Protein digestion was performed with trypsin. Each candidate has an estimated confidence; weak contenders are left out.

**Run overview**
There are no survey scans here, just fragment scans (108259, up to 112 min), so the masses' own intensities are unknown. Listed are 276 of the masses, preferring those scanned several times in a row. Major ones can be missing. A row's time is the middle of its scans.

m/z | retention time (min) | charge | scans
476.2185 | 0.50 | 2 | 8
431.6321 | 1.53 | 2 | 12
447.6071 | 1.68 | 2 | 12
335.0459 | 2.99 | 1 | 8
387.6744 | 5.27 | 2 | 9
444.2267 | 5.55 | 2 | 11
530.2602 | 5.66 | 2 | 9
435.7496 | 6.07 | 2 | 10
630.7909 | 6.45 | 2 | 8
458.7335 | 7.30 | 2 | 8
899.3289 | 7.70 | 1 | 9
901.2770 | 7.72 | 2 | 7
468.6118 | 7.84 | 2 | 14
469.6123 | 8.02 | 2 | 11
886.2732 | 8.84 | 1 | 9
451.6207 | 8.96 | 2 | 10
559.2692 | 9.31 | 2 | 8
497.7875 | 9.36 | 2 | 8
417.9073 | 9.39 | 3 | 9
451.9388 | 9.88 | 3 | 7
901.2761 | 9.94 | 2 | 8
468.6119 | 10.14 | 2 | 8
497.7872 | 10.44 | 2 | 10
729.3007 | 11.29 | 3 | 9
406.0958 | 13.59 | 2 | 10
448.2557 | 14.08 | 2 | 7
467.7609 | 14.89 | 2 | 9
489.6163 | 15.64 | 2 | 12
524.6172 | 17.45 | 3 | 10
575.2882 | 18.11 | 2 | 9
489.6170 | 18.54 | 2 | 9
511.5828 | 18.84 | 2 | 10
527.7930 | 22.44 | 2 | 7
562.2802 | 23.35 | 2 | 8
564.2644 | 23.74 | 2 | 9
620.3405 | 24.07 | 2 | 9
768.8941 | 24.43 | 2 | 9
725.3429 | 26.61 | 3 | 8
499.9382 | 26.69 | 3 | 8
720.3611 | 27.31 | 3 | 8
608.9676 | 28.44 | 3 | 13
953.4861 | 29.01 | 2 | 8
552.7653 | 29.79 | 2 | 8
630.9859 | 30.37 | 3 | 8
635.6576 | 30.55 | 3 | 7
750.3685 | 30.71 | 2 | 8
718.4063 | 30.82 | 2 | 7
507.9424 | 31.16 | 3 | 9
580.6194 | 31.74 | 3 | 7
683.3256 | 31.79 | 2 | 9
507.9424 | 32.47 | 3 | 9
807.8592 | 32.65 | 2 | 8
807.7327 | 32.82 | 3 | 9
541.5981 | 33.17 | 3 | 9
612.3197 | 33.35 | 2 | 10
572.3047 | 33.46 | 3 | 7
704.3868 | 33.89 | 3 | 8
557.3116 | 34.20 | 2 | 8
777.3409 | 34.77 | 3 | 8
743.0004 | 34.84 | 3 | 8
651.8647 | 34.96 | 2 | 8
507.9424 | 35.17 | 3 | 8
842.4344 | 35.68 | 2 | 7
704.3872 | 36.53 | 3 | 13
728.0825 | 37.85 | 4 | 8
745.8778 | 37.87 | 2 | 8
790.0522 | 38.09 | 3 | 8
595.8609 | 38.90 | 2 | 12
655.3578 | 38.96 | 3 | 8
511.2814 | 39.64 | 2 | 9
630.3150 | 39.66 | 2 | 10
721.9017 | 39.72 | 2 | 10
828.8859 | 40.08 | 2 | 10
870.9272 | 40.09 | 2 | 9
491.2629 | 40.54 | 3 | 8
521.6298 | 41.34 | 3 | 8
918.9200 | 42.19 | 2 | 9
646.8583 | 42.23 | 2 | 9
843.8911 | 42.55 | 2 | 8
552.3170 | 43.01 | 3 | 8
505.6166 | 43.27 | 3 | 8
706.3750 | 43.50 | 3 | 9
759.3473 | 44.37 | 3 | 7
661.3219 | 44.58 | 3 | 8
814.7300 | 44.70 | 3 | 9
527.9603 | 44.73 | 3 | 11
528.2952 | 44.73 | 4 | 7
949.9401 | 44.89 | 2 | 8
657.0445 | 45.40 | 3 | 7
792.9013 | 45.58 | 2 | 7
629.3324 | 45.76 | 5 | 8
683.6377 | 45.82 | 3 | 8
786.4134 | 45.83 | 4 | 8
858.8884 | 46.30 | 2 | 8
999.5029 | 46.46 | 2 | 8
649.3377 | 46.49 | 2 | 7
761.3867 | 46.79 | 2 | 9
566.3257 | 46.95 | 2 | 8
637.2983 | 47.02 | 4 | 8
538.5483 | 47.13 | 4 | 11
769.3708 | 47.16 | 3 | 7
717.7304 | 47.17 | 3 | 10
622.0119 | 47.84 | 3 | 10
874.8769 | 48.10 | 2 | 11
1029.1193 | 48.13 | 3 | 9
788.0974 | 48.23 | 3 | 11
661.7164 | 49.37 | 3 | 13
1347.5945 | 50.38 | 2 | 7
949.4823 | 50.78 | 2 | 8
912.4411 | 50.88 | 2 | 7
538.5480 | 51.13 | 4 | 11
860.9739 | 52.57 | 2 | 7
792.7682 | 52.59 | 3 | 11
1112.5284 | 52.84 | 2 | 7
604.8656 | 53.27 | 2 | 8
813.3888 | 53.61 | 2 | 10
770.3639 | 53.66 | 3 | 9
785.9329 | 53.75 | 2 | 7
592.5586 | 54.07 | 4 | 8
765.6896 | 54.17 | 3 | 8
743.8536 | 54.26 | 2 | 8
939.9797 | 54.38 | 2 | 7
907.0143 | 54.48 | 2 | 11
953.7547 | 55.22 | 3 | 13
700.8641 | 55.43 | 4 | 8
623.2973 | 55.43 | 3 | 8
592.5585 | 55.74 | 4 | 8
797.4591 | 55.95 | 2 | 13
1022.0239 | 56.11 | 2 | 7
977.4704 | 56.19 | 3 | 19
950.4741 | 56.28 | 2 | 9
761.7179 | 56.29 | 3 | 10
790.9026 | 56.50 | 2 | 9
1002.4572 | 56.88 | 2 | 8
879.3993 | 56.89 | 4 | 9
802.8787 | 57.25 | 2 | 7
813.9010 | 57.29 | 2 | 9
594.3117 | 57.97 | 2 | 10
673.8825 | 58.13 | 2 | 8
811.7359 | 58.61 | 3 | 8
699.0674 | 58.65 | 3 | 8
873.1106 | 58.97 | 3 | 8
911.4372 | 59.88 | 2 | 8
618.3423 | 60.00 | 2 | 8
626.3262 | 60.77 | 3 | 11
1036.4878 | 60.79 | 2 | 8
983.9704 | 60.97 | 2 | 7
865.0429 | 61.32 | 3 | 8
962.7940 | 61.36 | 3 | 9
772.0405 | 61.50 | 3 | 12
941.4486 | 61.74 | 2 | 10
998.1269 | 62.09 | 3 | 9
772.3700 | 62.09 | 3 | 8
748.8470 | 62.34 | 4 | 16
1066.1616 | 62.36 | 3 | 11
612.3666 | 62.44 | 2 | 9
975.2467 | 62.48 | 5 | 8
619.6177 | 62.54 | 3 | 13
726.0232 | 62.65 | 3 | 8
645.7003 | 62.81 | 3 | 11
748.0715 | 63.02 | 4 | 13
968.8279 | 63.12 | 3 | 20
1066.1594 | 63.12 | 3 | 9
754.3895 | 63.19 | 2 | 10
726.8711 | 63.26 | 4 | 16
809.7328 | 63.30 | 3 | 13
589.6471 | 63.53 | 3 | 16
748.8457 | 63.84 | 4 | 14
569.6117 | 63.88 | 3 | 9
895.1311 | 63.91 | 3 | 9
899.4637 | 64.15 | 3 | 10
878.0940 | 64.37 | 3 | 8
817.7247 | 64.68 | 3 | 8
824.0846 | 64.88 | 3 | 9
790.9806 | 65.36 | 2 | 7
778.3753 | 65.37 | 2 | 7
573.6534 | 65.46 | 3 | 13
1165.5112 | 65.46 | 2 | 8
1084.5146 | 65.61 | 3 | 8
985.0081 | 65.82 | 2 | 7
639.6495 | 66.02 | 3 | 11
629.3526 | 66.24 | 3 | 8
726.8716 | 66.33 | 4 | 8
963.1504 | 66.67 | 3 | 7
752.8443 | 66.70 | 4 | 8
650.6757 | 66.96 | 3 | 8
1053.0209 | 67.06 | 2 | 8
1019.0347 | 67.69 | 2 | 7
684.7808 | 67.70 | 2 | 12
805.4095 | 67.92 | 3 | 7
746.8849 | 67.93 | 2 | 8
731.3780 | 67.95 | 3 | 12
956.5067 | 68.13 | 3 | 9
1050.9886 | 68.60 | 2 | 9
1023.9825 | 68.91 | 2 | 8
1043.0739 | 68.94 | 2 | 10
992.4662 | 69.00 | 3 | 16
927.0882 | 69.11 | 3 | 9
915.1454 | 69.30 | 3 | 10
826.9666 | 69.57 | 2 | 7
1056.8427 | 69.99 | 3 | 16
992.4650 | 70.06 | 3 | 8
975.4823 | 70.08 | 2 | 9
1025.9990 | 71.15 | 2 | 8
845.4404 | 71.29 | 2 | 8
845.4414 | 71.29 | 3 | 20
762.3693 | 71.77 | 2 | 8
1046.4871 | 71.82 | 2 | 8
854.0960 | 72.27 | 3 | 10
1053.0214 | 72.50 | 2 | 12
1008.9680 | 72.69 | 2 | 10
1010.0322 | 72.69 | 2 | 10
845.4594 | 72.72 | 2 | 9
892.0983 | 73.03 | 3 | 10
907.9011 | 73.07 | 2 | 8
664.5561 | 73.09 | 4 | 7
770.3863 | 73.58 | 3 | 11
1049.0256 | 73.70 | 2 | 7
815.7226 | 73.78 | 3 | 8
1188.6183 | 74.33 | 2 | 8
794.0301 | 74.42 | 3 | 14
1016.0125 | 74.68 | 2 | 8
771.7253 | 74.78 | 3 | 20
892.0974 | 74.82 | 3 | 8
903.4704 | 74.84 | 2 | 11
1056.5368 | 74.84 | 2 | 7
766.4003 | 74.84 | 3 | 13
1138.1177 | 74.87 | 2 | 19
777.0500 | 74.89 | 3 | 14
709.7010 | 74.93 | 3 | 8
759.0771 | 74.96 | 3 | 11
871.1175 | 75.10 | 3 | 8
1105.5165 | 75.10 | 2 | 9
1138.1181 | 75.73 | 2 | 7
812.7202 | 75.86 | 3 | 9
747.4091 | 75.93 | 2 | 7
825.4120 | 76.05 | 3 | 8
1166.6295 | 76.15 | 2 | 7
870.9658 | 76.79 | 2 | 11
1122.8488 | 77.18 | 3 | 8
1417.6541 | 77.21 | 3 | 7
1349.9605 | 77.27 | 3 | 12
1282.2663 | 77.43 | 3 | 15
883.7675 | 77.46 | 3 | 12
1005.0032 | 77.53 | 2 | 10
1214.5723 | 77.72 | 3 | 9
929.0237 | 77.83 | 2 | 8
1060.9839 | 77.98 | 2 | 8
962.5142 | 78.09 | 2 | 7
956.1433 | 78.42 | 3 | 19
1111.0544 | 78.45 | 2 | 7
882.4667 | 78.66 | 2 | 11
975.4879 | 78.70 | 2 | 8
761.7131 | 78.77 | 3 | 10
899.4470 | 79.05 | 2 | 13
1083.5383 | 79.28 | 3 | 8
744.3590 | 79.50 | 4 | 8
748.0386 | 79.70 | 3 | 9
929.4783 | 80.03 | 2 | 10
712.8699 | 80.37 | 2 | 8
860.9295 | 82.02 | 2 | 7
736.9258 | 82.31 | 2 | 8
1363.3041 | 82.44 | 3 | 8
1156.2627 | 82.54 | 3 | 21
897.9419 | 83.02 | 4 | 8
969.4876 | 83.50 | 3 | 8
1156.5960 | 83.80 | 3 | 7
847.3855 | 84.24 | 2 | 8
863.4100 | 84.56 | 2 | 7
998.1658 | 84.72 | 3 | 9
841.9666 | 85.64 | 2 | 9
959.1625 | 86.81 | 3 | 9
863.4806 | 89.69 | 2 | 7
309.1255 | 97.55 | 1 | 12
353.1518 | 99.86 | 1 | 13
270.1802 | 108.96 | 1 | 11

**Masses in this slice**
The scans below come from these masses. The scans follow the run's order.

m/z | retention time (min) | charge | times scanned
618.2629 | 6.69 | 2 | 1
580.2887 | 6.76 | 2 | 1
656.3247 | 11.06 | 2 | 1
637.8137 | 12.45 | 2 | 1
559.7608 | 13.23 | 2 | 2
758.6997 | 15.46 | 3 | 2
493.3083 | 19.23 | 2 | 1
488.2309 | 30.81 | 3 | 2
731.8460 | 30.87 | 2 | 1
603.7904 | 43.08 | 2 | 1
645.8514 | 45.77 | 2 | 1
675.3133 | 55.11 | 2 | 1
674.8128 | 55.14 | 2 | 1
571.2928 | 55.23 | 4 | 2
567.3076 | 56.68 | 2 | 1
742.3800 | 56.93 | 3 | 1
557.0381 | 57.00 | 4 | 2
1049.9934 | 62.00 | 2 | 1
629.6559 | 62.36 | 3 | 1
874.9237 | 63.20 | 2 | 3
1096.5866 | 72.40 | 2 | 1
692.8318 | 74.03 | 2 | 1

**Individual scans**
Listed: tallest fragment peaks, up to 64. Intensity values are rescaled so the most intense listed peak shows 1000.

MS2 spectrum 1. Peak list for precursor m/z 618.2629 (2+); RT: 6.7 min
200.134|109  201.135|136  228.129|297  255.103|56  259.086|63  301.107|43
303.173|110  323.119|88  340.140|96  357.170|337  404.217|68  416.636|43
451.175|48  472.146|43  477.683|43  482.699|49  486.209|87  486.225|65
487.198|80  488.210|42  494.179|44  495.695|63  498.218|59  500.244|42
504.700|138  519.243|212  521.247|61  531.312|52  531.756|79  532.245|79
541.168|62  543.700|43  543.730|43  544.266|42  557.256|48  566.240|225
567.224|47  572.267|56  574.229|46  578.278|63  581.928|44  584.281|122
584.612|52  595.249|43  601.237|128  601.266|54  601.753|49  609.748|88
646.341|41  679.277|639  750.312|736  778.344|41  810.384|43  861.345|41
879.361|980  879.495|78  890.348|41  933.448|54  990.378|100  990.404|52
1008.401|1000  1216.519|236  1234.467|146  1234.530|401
Marked peaks: 1008.40 is y9, 879.36 is y8, 750.31 is y7, 679.28 is y6, 357.17 is b3, 228.13 is b2, 519.24 is y5, 504.70 is y9(2+), 303.17 is y3, 200.13 is a2, 340.14 is y6(2+), 609.75 is p-17(2+), 404.22 is y4, 486.23 is b4, 495.70 is y9-18(2+), 990.40 is y9-18, 557.26 is b5, 861.35 is y8-18
Ranking:
- NIEEAC(+57.02)DTAGR (95%)

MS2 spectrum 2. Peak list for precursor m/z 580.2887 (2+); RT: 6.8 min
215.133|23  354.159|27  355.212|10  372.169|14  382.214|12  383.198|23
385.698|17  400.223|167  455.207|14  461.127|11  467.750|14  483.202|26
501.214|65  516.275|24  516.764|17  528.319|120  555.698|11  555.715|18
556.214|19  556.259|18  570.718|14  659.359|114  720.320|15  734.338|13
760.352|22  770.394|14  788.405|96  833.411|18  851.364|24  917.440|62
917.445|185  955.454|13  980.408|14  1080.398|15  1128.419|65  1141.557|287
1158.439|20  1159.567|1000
Marked peaks: 1159.57 is p, 917.45 is y8, 400.22 is y4, 528.32 is y5, 659.36 is y6, 788.41 is y7, 501.21 is b4, 354.16 is b3-18, 483.20 is b4-18, 383.20 is y4-17, 215.13 is a2, 760.35 is b6, 385.70 is y7-18(2+), 770.39 is y7-18, 372.17 is b3, 382.21 is y4-18
Ranking:
- EIEEMKPAGR (99%)

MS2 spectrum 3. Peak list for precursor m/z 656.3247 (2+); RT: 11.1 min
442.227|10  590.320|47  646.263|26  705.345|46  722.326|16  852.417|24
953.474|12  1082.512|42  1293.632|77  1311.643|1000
Marked peaks: 1311.64 is p, 590.32 is y6, 705.35 is y7, 1082.51 is y10, 852.42 is y8, 722.33 is b6, 953.47 is y9, 442.23 is b4-18
Ranking:
- KTETFDGSISAR (90%)

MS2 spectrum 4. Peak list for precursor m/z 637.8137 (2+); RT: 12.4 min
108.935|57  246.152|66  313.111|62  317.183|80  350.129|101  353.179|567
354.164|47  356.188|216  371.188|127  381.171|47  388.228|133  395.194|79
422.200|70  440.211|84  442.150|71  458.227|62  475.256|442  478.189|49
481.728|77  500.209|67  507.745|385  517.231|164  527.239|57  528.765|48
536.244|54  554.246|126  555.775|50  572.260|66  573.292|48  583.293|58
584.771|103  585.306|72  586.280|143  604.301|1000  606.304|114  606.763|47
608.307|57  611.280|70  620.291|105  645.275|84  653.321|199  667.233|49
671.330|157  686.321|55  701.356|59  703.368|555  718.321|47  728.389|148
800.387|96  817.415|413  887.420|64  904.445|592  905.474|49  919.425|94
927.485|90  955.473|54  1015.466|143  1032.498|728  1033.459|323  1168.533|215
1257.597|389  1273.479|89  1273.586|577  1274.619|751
Marked peaks: 604.30 is y6, 1274.62 is p, 1032.50 is y10, 904.45 is y9, 353.18 is b3-18, 703.37 is y7, 475.26 is y5, 817.42 is y8, 507.75 is y10-18(2+), 653.32 is b6-18, 671.33 is b6, 586.28 is y6-18, 1015.47 is y10-17, 388.23 is y4, 371.19 is b3, 554.25 is b5-18, 800.39 is b7, 440.21 is b4-18, 246.15 is y2, 572.26 is b5, 887.42 is b8, 458.23 is b4, 573.29 is y11(2+), 354.16 is b3-17
Ranking:
- ELQSNVESAAAR (99%)

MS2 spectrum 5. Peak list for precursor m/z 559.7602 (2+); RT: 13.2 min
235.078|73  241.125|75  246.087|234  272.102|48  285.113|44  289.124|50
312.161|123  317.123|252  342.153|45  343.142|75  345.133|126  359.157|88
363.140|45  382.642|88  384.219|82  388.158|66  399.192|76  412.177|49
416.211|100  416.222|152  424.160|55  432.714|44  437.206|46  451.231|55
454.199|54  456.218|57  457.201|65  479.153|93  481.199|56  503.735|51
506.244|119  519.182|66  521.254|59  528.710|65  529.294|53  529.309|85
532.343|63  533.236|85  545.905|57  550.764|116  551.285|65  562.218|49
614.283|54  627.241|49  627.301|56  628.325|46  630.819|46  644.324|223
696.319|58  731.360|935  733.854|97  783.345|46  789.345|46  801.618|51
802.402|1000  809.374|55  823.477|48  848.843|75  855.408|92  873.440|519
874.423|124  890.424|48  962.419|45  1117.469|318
Marked peaks: 802.40 is y8, 731.36 is y7, 873.44 is y9, 317.12 is b4, 246.09 is b3, 644.32 is y6, 416.22 is y4, 550.76 is p-18(2+), 855.41 is y9-18, 529.31 is y5, 399.19 is y4-17, 388.16 is b5, 627.30 is y6-17
Ranking:
- GGMAASDLGPSR (99%)

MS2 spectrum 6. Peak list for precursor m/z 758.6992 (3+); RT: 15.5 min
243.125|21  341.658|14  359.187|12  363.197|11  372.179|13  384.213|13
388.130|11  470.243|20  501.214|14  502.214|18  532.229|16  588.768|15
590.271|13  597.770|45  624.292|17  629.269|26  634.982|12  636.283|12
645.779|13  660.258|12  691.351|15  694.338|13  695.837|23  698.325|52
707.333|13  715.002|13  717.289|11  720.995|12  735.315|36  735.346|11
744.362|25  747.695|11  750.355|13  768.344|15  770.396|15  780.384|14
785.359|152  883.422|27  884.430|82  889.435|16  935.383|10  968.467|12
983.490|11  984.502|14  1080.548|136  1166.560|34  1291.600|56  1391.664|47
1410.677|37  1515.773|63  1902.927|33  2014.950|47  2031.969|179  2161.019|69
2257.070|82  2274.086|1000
Marked peaks: 2274.09 is p, 2031.97 is y18, 785.36 is y7, 1080.55 is y10, 884.43 is y8, 2161.02 is y19, 1291.60 is b11, 698.33 is y6, 2014.95 is y18-17, 597.77 is b10(2+), 735.32 is b6, 1902.93 is y17, 695.84 is b12(2+), 470.24 is y4, 588.77 is b10-18(2+), 768.34 is y7-17, 770.40 is y14(2+), 501.21 is b4, 780.38 is b14-17(2+), 372.18 is b3, 634.98 is y17(3+), 388.13 is int(EEE), 983.49 is y9
Ranking:
- IEEEYAKTETPVVSNNSAHR (99%)

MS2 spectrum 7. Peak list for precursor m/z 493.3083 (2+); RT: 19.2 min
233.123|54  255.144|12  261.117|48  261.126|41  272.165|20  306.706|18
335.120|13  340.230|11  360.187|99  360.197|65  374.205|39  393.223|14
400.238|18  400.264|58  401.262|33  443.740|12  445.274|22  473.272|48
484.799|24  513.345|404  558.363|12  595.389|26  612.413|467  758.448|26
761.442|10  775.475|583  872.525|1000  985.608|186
Marked peaks: 872.53 is y7, 775.48 is y6, 612.41 is y5, 513.35 is y4, 985.61 is p, 360.19 is int(PYV), 400.26 is y3, 473.27 is b4, 374.21 is b3, 758.45 is y6-17, 595.39 is y5-17, 484.80 is p-17(2+), 445.27 is a4, 272.17 is y2, 306.71 is y5(2+), 255.14 is y2-17
Ranking:
- IPYVIKPR (99%)

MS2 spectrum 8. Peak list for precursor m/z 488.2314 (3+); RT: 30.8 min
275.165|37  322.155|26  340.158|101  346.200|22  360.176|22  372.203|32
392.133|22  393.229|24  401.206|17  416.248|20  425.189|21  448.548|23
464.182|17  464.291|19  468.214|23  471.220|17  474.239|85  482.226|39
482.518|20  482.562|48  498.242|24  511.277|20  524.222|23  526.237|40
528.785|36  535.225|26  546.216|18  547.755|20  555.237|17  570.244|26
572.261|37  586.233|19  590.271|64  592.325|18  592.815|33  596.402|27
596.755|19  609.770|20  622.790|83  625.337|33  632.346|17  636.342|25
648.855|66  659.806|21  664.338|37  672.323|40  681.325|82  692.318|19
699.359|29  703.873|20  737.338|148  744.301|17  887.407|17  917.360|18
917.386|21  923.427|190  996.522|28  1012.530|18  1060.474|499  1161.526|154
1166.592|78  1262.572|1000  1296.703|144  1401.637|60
Marked peaks: 1262.57 is y11, 1060.47 is y9, 923.43 is y8, 1161.53 is y10, 737.34 is y7, 340.16 is int(TTH), 622.79 is y11-18(2+), 681.33 is y12(2+), 590.27 is y6, 482.56 is p-17(3+), 526.24 is int(TTHW), 672.32 is y12-18(2+), 482.23 is p-18(3+), 572.26 is y6-18, 275.17 is y3, 360.18 is y7-18(2+), 346.20 is y4, 425.19 is int(THW), 586.23 is int(HWFD)
Ranking:
- TVTTHWFDEAAGK (99%)

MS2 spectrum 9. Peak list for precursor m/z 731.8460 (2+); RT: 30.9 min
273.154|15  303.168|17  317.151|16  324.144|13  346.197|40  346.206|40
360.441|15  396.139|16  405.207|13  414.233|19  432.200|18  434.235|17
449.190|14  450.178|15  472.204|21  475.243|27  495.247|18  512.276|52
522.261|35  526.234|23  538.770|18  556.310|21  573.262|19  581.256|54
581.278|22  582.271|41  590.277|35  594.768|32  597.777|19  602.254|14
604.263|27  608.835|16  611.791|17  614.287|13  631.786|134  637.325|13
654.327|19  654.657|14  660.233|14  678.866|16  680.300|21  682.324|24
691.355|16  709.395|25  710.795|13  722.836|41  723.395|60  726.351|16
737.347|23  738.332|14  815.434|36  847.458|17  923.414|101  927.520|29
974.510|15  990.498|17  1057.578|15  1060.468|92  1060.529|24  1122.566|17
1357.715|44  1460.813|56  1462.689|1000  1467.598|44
The same neutral mass as scan 8, in a different charge state and at about the same time. Shared peaks include scan 8's y4, y6, y7, y8 and y9.
Marked peaks: 1462.69 is p, 631.79 is y11(2+), 923.41 is y8, 1060.47 is y9, 722.84 is p-18(2+), 346.21 is y4, 522.26 is b5-18, 590.28 is y6, 594.77 is b10(2+), 475.24 is y5, 737.35 is y7, 526.23 is int(TTHW), 581.28 is y10(2+), 573.26 is y6-17, 726.35 is b6
Ranking:
- TVTTHWFDEAAGK (99%)

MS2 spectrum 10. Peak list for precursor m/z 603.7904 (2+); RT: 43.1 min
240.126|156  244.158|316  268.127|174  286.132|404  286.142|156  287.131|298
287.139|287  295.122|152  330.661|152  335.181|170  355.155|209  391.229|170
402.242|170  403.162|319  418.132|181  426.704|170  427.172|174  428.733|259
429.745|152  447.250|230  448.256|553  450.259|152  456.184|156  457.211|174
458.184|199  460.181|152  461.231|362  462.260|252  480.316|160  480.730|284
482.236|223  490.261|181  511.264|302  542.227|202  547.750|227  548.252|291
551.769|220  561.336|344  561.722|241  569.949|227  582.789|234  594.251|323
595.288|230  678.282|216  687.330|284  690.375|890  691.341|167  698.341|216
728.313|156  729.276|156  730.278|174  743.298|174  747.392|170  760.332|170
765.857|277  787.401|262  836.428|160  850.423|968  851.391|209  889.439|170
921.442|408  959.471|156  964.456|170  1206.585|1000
Marked peaks: 1206.59 is p, 850.42 is y7, 690.38 is y6, 448.26 is y4, 921.44 is y8, 461.23 is y8(2+), 561.34 is y5, 403.16 is int(C(+57.02)EL), 595.29 is p-17(2+), 268.13 is b3-18, 391.23 is y3, 286.14 is b3, 460.18 is int(VAC(+57.02)E)
Ranking:
- ADVAC(+57.02)ELGFPK (99%)

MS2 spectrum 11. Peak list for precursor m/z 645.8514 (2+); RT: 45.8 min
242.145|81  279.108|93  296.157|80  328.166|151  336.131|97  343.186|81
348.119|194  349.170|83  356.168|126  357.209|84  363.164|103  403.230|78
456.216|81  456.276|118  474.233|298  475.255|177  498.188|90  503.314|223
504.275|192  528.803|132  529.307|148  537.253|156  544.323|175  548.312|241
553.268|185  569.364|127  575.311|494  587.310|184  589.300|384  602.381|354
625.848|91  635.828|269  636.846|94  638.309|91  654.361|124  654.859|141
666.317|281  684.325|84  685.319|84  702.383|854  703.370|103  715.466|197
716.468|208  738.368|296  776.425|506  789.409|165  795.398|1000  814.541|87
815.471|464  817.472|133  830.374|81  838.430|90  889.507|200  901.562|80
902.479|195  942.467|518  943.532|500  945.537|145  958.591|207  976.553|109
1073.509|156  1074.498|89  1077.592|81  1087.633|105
Marked peaks: 702.38 is y6, 943.53 is y8, 815.47 is y7, 589.30 is y5, 474.23 is b4, 587.31 is b5, 475.26 is y4, 328.17 is b3-18, 529.31 is y9(2+) iso1, 528.80 is y9(2+), 456.28 is int(TIQL), 343.19 is y6-17(2+), 456.22 is b4-18
Ranking:
- MTIQLINNVSR with an M+2 precursor (99%)

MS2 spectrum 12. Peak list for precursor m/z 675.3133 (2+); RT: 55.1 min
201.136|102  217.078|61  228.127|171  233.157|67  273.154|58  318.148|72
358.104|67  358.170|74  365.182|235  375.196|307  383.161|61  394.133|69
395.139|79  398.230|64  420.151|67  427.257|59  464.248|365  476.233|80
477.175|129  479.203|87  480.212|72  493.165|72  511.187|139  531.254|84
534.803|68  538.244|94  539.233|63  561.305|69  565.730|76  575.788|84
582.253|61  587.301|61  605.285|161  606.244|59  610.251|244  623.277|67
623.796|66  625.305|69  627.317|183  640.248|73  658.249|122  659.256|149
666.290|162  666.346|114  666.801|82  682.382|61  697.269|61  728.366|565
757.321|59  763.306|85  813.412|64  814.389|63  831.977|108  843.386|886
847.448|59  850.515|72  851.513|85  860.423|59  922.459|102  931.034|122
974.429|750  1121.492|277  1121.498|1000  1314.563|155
Marked peaks: 1121.50 is y9, 843.39 is y7, 974.43 is y8, 728.37 is y6, 464.25 is y4, 375.20 is b3, 365.18 is y3, 627.32 is y5, 666.29 is p-17(2+), 511.19 is int(MDTY), 479.20 is y8-17(2+), 358.17 is b3-17, 318.15 is int(VMS)
Ranking:
- NIFMDTYVMSK with an M+1 precursor (99%)

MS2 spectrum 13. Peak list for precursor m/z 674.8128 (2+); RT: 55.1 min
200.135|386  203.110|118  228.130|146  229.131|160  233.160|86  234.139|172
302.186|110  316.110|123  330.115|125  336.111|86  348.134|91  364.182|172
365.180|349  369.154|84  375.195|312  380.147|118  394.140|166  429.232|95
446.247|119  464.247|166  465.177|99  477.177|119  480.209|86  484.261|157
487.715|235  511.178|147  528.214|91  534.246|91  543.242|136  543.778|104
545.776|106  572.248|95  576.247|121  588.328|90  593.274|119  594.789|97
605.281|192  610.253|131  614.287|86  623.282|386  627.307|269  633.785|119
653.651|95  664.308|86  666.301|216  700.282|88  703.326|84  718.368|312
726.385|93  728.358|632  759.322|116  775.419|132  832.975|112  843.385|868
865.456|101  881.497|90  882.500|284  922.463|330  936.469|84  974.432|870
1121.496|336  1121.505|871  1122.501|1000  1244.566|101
Marked peaks: 1122.50 is y9 iso1, 1121.51 is y9, 974.43 is y8, 843.39 is y7, 728.36 is y6, 200.14 is a2, 365.18 is y3, 375.20 is b3, 627.31 is y5, 487.72 is y8(2+), 666.30 is p-17(2+), 234.14 is y2, 364.18 is int(TYV), 394.14 is int(FMD), 464.25 is y4, 511.18 is int(MDTY), 228.13 is b2, 446.25 is y4-18
Ranking:
- NIFMDTYVMSK (99%)

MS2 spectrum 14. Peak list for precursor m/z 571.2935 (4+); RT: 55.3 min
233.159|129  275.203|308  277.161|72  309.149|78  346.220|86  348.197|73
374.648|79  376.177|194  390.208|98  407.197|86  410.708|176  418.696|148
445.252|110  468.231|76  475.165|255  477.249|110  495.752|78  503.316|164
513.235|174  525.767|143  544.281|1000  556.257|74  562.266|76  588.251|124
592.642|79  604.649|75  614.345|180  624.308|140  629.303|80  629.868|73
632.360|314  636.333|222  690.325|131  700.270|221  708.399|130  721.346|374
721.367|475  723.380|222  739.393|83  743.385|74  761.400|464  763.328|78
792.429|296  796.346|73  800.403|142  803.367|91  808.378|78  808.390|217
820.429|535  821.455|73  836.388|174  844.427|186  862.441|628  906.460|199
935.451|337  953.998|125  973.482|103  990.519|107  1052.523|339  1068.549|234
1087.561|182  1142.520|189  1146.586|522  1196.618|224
Marked peaks: 544.28 is y9(2+), 820.43 is b7, 721.37 is int(PPLHEF), 275.20 is y2, 1068.55 is b18(2+), 636.33 is y16(3+), 723.38 is int(PLHEFV), 1087.56 is y9, 503.32 is y4, 800.40 is y13(2+), 624.31 is int(PLHEF), 954.00 is y16(2+), 445.25 is int(PPLH), 990.52 is y8, 973.48 is y8-17, 495.75 is y8(2+), 743.39 is y6-17, 348.20 is a3
Ranking:
- FLDPPLHEFVPTEE(+57.02)ADIKK (20%)
- FLDPPLHEFVPTE(+57.02)EADIKK (15%)
- none of these (65%)
The fragments leave the site open.

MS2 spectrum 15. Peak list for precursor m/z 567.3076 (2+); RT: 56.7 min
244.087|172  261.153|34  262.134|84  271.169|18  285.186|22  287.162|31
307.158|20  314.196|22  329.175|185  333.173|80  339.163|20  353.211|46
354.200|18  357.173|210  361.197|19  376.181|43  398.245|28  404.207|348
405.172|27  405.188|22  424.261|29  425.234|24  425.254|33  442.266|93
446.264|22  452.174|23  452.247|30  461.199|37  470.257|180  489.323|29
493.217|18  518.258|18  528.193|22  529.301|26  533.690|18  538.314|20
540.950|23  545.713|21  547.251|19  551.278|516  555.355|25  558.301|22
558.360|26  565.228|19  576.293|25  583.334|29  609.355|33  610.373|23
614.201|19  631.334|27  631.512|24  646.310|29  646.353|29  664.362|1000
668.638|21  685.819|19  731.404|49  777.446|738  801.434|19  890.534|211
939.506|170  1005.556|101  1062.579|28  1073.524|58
Marked peaks: 664.36 is y6, 777.45 is y7, 551.28 is y5, 404.21 is y4, 890.53 is y8, 357.17 is b4, 470.26 is b5, 244.09 is b3, 1005.56 is y9, 442.27 is a5, 262.13 is y2, 333.17 is y3, 452.25 is b5-18, 646.35 is y6-18, 583.33 is b6, 1062.58 is y10, 405.17 is int(FAAD), 558.30 is p-18(2+), 339.16 is b4-18, 801.43 is b8
Ranking:
- AGDLLLFAADK (99%)

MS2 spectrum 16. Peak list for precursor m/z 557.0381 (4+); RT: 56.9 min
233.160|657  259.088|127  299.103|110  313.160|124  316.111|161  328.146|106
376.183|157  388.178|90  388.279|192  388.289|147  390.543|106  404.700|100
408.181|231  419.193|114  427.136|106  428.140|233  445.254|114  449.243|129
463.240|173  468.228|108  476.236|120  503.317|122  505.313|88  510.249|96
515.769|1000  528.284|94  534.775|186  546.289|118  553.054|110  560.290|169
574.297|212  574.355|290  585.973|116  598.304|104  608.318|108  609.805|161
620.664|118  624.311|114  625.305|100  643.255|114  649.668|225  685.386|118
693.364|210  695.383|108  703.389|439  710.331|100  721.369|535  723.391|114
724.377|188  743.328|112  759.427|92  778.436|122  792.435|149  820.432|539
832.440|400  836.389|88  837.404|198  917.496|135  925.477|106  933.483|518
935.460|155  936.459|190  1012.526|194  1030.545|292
Marked peaks: 515.77 is y9(2+), 233.16 is a2, 820.43 is b7, 933.48 is y8, 703.39 is y6, 832.44 is y7, 1030.55 is y9, 574.36 is y5, 574.30 is int(PPLHE), 693.36 is y18(3+), 1012.53 is y9-18, 316.11 is int(EAD), 376.18 is b3, 792.44 is a7, 388.29 is y3, 503.32 is y4, 685.39 is y6-18, 445.25 is int(PPLH), 624.31 is int(PLHEF), 643.26 is int(PTEEAD), 328.15 is int(PTE), 925.48 is y16(2+), 598.30 is b10(2+)
Ranking:
- FLDPPLHEFVPTEEADIKK (99%)

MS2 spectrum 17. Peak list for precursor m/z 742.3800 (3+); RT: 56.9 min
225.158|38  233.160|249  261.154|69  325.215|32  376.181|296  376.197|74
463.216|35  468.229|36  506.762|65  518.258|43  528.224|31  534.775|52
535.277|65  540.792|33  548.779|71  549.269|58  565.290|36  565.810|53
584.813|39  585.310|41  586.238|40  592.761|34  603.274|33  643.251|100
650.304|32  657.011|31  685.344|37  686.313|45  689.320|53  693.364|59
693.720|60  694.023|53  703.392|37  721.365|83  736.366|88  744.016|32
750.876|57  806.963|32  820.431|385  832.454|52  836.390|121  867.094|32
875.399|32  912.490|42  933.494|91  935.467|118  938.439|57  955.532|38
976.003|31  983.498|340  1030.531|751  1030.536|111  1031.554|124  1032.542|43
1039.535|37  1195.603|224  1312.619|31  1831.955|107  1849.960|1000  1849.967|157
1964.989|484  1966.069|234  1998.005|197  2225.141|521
Same neutral mass as scan 16, in a different charge state and at about the same time. Recurring here: that scan's b3, b7, y6, y7, y8, y9 and y18(3+).
Marked peaks: 2225.14 is p, 1964.99 is y17, 820.43 is b7, 376.18 is b3, 233.16 is a2, 1195.60 is b10, 1849.97 is y16, 1030.54 is y9, 1831.96 is y16-18, 643.25 is int(PTEEAD), 933.49 is y8, 721.37 is int(PPLHEF), 548.78 is b9(2+), 261.15 is b2, 506.76 is y9-18(2+), 693.36 is y18(3+), 832.45 is y7, 1039.54 is y18(2+), 703.39 is y6, 528.22 is int(PTEEA)
Ranking:
- FLDPPLHEFVPTEEADIKK (99%)

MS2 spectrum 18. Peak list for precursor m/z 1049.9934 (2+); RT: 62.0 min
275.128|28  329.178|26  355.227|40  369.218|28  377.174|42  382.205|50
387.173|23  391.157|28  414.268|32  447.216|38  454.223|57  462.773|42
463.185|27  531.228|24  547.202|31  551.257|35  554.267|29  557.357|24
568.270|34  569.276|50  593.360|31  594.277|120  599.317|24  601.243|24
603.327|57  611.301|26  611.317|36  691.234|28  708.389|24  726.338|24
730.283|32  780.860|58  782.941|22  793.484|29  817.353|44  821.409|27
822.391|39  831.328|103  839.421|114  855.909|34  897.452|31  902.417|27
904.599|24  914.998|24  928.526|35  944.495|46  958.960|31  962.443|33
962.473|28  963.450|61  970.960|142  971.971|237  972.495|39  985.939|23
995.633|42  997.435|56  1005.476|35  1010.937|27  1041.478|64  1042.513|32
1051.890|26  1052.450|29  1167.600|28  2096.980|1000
Marked peaks: 970.96 is y17(2+), 594.28 is b7-17, 839.42 is b9, 831.33 is y6, 1041.48 is p-17(2+), 382.21 is int(PLGN), 822.39 is b9-17, 611.32 is b7, 568.27 is int(PLGNAD), 962.44 is y17-17(2+), 730.28 is y5, 369.22 is b4, 1167.60 is b12, 821.41 is b9-18, 329.18 is int(ISQ), 601.24 is y4, 726.34 is b8
Ranking:
- GTPLGNADISQLTTEYC(+57.02)MK (99%)

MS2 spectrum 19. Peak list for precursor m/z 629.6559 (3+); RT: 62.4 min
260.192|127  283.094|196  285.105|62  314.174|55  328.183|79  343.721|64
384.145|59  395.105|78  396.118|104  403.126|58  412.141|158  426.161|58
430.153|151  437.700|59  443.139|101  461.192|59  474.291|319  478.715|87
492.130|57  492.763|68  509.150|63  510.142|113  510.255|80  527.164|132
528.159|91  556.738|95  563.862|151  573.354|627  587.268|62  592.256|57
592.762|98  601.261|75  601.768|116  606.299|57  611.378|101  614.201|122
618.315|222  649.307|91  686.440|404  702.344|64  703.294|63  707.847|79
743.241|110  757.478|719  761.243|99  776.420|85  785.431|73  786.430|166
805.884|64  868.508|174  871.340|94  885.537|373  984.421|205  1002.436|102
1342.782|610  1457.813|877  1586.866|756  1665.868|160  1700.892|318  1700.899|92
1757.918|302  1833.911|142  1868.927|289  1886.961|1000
Marked peaks: 1886.96 is p, 1457.81 is y13, 1586.87 is y14, 757.48 is y7, 573.35 is y5, 1342.78 is y12, 686.44 is y6, 885.54 is y8, 474.29 is y4, 1757.92 is y16, 984.42 is b9-18, 868.51 is y8-17, 412.14 is b4-18, 430.15 is b4, 563.86 is y10(2+), 527.16 is b5-18, 260.19 is y2, 614.20 is b6-18, 743.24 is b7-18, 1002.44 is b9, 761.24 is b7, 592.76 is b11-17(2+), 556.74 is b10-18(2+), 871.34 is b8-18, 1700.90 is y15, 528.16 is b5-17, 649.31 is b12-17(2+), 328.18 is int(LVD), 601.26 is b11(2+), 785.43 is y14-17(2+), 343.72 is y6(2+), 805.88 is b15-17(2+), 592.26 is b11-18(2+)
Ranking:
- EGNEDSEKIQALVDVLK (99%)

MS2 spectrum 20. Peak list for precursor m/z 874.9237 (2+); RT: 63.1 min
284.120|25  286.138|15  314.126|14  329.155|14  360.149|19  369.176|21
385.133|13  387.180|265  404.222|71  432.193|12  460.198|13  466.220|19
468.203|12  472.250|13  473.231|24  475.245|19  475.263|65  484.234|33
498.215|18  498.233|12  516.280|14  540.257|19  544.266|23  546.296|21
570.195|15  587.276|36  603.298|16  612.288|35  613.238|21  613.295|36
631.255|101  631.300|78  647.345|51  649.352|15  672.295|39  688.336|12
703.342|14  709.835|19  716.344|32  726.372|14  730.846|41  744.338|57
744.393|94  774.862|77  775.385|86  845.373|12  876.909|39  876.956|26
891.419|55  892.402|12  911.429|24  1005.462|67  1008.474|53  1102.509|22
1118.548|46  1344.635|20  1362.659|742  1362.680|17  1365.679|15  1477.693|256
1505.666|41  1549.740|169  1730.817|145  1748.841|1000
Marked peaks: 1748.84 is p, 1362.66 is y12, 387.18 is b4, 1477.69 is y13, 744.39 is b7, 631.30 is b6, 774.86 is y14(2+), 404.22 is y3, 1005.46 is y9, 475.26 is y4, 891.42 is y8, 647.35 is y6, 1118.55 is y10, 730.85 is y13-17(2+), 587.28 is int(PFLND), 613.30 is b6-18, 484.23 is b5, 284.12 is int(ADP), 1102.51 is b10, 546.30 is y5, 369.18 is b4-18, 1344.64 is y12-18, 466.22 is b5-18, 286.14 is int(VAD), 726.37 is b7-18, 472.25 is int(PFLN)
Ranking:
- TVADPFLNDETAAWAK (99%)

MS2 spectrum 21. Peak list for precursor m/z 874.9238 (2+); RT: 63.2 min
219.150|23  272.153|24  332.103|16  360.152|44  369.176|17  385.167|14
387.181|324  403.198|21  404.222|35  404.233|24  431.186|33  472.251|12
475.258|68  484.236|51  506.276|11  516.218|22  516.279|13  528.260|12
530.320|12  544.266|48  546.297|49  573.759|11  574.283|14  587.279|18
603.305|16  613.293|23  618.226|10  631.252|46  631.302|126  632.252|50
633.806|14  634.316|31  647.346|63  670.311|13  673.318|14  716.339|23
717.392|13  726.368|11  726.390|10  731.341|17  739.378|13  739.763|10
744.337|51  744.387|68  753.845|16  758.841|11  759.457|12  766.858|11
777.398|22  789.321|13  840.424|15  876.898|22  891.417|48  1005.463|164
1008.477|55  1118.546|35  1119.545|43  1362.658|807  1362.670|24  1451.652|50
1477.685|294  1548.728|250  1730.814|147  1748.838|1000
The same precursor as scan 20 and at about the same time. The peaks in common include scan 20's y4, y5, y6, y8, y9, y10, y12 and y13.
Marked peaks: 1748.84 is p, 387.18 is b4, 1477.69 is y13, 1548.73 is y14, 1005.46 is y9, 631.30 is b6, 475.26 is y4, 744.39 is b7, 647.35 is y6, 484.24 is b5, 546.30 is y5, 891.42 is y8, 360.15 is int(DPF), 1119.55 is y10 iso1, 1118.55 is y10, 431.19 is int(ADPF), 1362.67 is y12, 404.23 is y3, 272.15 is b3, 613.29 is b6-18, 587.28 is int(PFLND), 369.18 is b4-18, 603.31 is a6, 840.42 is b8-18, 673.32 is y12-17(2+), 472.25 is int(PFLN), 726.39 is b7-18
Ranking:
- TVADPFLNDETAAWAK (99%)

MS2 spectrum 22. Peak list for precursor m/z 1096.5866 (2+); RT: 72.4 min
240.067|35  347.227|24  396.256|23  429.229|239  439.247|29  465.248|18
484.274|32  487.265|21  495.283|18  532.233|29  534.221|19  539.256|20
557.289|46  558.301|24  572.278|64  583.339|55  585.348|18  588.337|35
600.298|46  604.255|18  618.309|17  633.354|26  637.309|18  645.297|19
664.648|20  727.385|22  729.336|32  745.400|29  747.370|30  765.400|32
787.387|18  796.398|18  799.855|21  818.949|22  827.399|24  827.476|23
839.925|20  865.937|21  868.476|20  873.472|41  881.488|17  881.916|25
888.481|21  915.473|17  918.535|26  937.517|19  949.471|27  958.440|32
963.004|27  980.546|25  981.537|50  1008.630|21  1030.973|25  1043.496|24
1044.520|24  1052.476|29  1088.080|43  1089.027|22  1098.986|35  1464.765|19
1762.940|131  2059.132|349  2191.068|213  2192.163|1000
Marked peaks: 2192.16 is p, 2059.13 is b19, 429.23 is y4, 572.28 is b5, 557.29 is y5, 1088.08 is p-17(2+), 873.47 is b16-18(2+), 765.40 is b7-17, 980.55 is b18(2+), 727.39 is y7
Ranking:
- LWTNGPIADKLQQGLQPVVD (45%)
- none of these (55%)

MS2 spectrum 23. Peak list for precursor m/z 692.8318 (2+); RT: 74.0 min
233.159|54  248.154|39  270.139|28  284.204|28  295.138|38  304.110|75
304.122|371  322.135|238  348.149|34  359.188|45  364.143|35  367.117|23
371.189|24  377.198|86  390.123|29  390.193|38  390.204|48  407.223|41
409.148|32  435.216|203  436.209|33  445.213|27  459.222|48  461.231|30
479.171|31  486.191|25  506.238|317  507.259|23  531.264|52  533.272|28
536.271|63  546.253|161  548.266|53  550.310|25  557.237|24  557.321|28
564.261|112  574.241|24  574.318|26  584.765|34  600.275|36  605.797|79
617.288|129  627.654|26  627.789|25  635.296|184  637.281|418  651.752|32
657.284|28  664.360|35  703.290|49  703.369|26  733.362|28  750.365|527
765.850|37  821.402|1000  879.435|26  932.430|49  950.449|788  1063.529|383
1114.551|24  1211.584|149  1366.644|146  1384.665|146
Marked peaks: 750.37 is y6, 637.28 is y5, 506.24 is y4, 635.30 is b6, 617.29 is b6-18, 377.20 is y3, 531.26 is y9-18(2+), 359.19 is y3-18, 248.15 is y2, 879.44 is b8
Ranking:
- FSADLTIMEETK (55%)
- none of these (45%)

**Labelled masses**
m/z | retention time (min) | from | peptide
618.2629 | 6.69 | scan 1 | NIEEAC(+57.02)DTAGR
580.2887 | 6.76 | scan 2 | EIEEMKPAGR
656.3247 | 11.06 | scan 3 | KTETFDGSISAR
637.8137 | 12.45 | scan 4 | ELQSNVESAAAR
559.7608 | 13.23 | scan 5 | GGMAASDLGPSR
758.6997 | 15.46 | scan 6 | IEEEYAKTETPVVSNNSAHR
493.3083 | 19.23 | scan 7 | IPYVIKPR
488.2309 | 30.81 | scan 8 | TVTTHWFDEAAGK
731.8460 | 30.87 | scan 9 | TVTTHWFDEAAGK
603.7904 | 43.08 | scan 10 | ADVAC(+57.02)ELGFPK
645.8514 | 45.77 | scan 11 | MTIQLINNVSR with an M+2 precursor
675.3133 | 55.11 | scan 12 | NIFMDTYVMSK with an M+1 precursor
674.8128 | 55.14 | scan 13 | NIFMDTYVMSK
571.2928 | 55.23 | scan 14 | FLDPPLHEFVPTEE(+57.02)ADIKK (only a guess)
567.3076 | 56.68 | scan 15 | AGDLLLFAADK
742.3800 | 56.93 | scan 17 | FLDPPLHEFVPTEEADIKK
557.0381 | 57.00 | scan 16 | FLDPPLHEFVPTEEADIKK
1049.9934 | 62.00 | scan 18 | GTPLGNADISQLTTEYC(+57.02)MK
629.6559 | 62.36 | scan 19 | EGNEDSEKIQALVDVLK
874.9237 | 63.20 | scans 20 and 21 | TVADPFLNDETAAWAK
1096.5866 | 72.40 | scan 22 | LWTNGPIADKLQQGLQPVVD (only a guess)
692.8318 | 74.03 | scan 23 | FSADLTIMEETK (uncertain)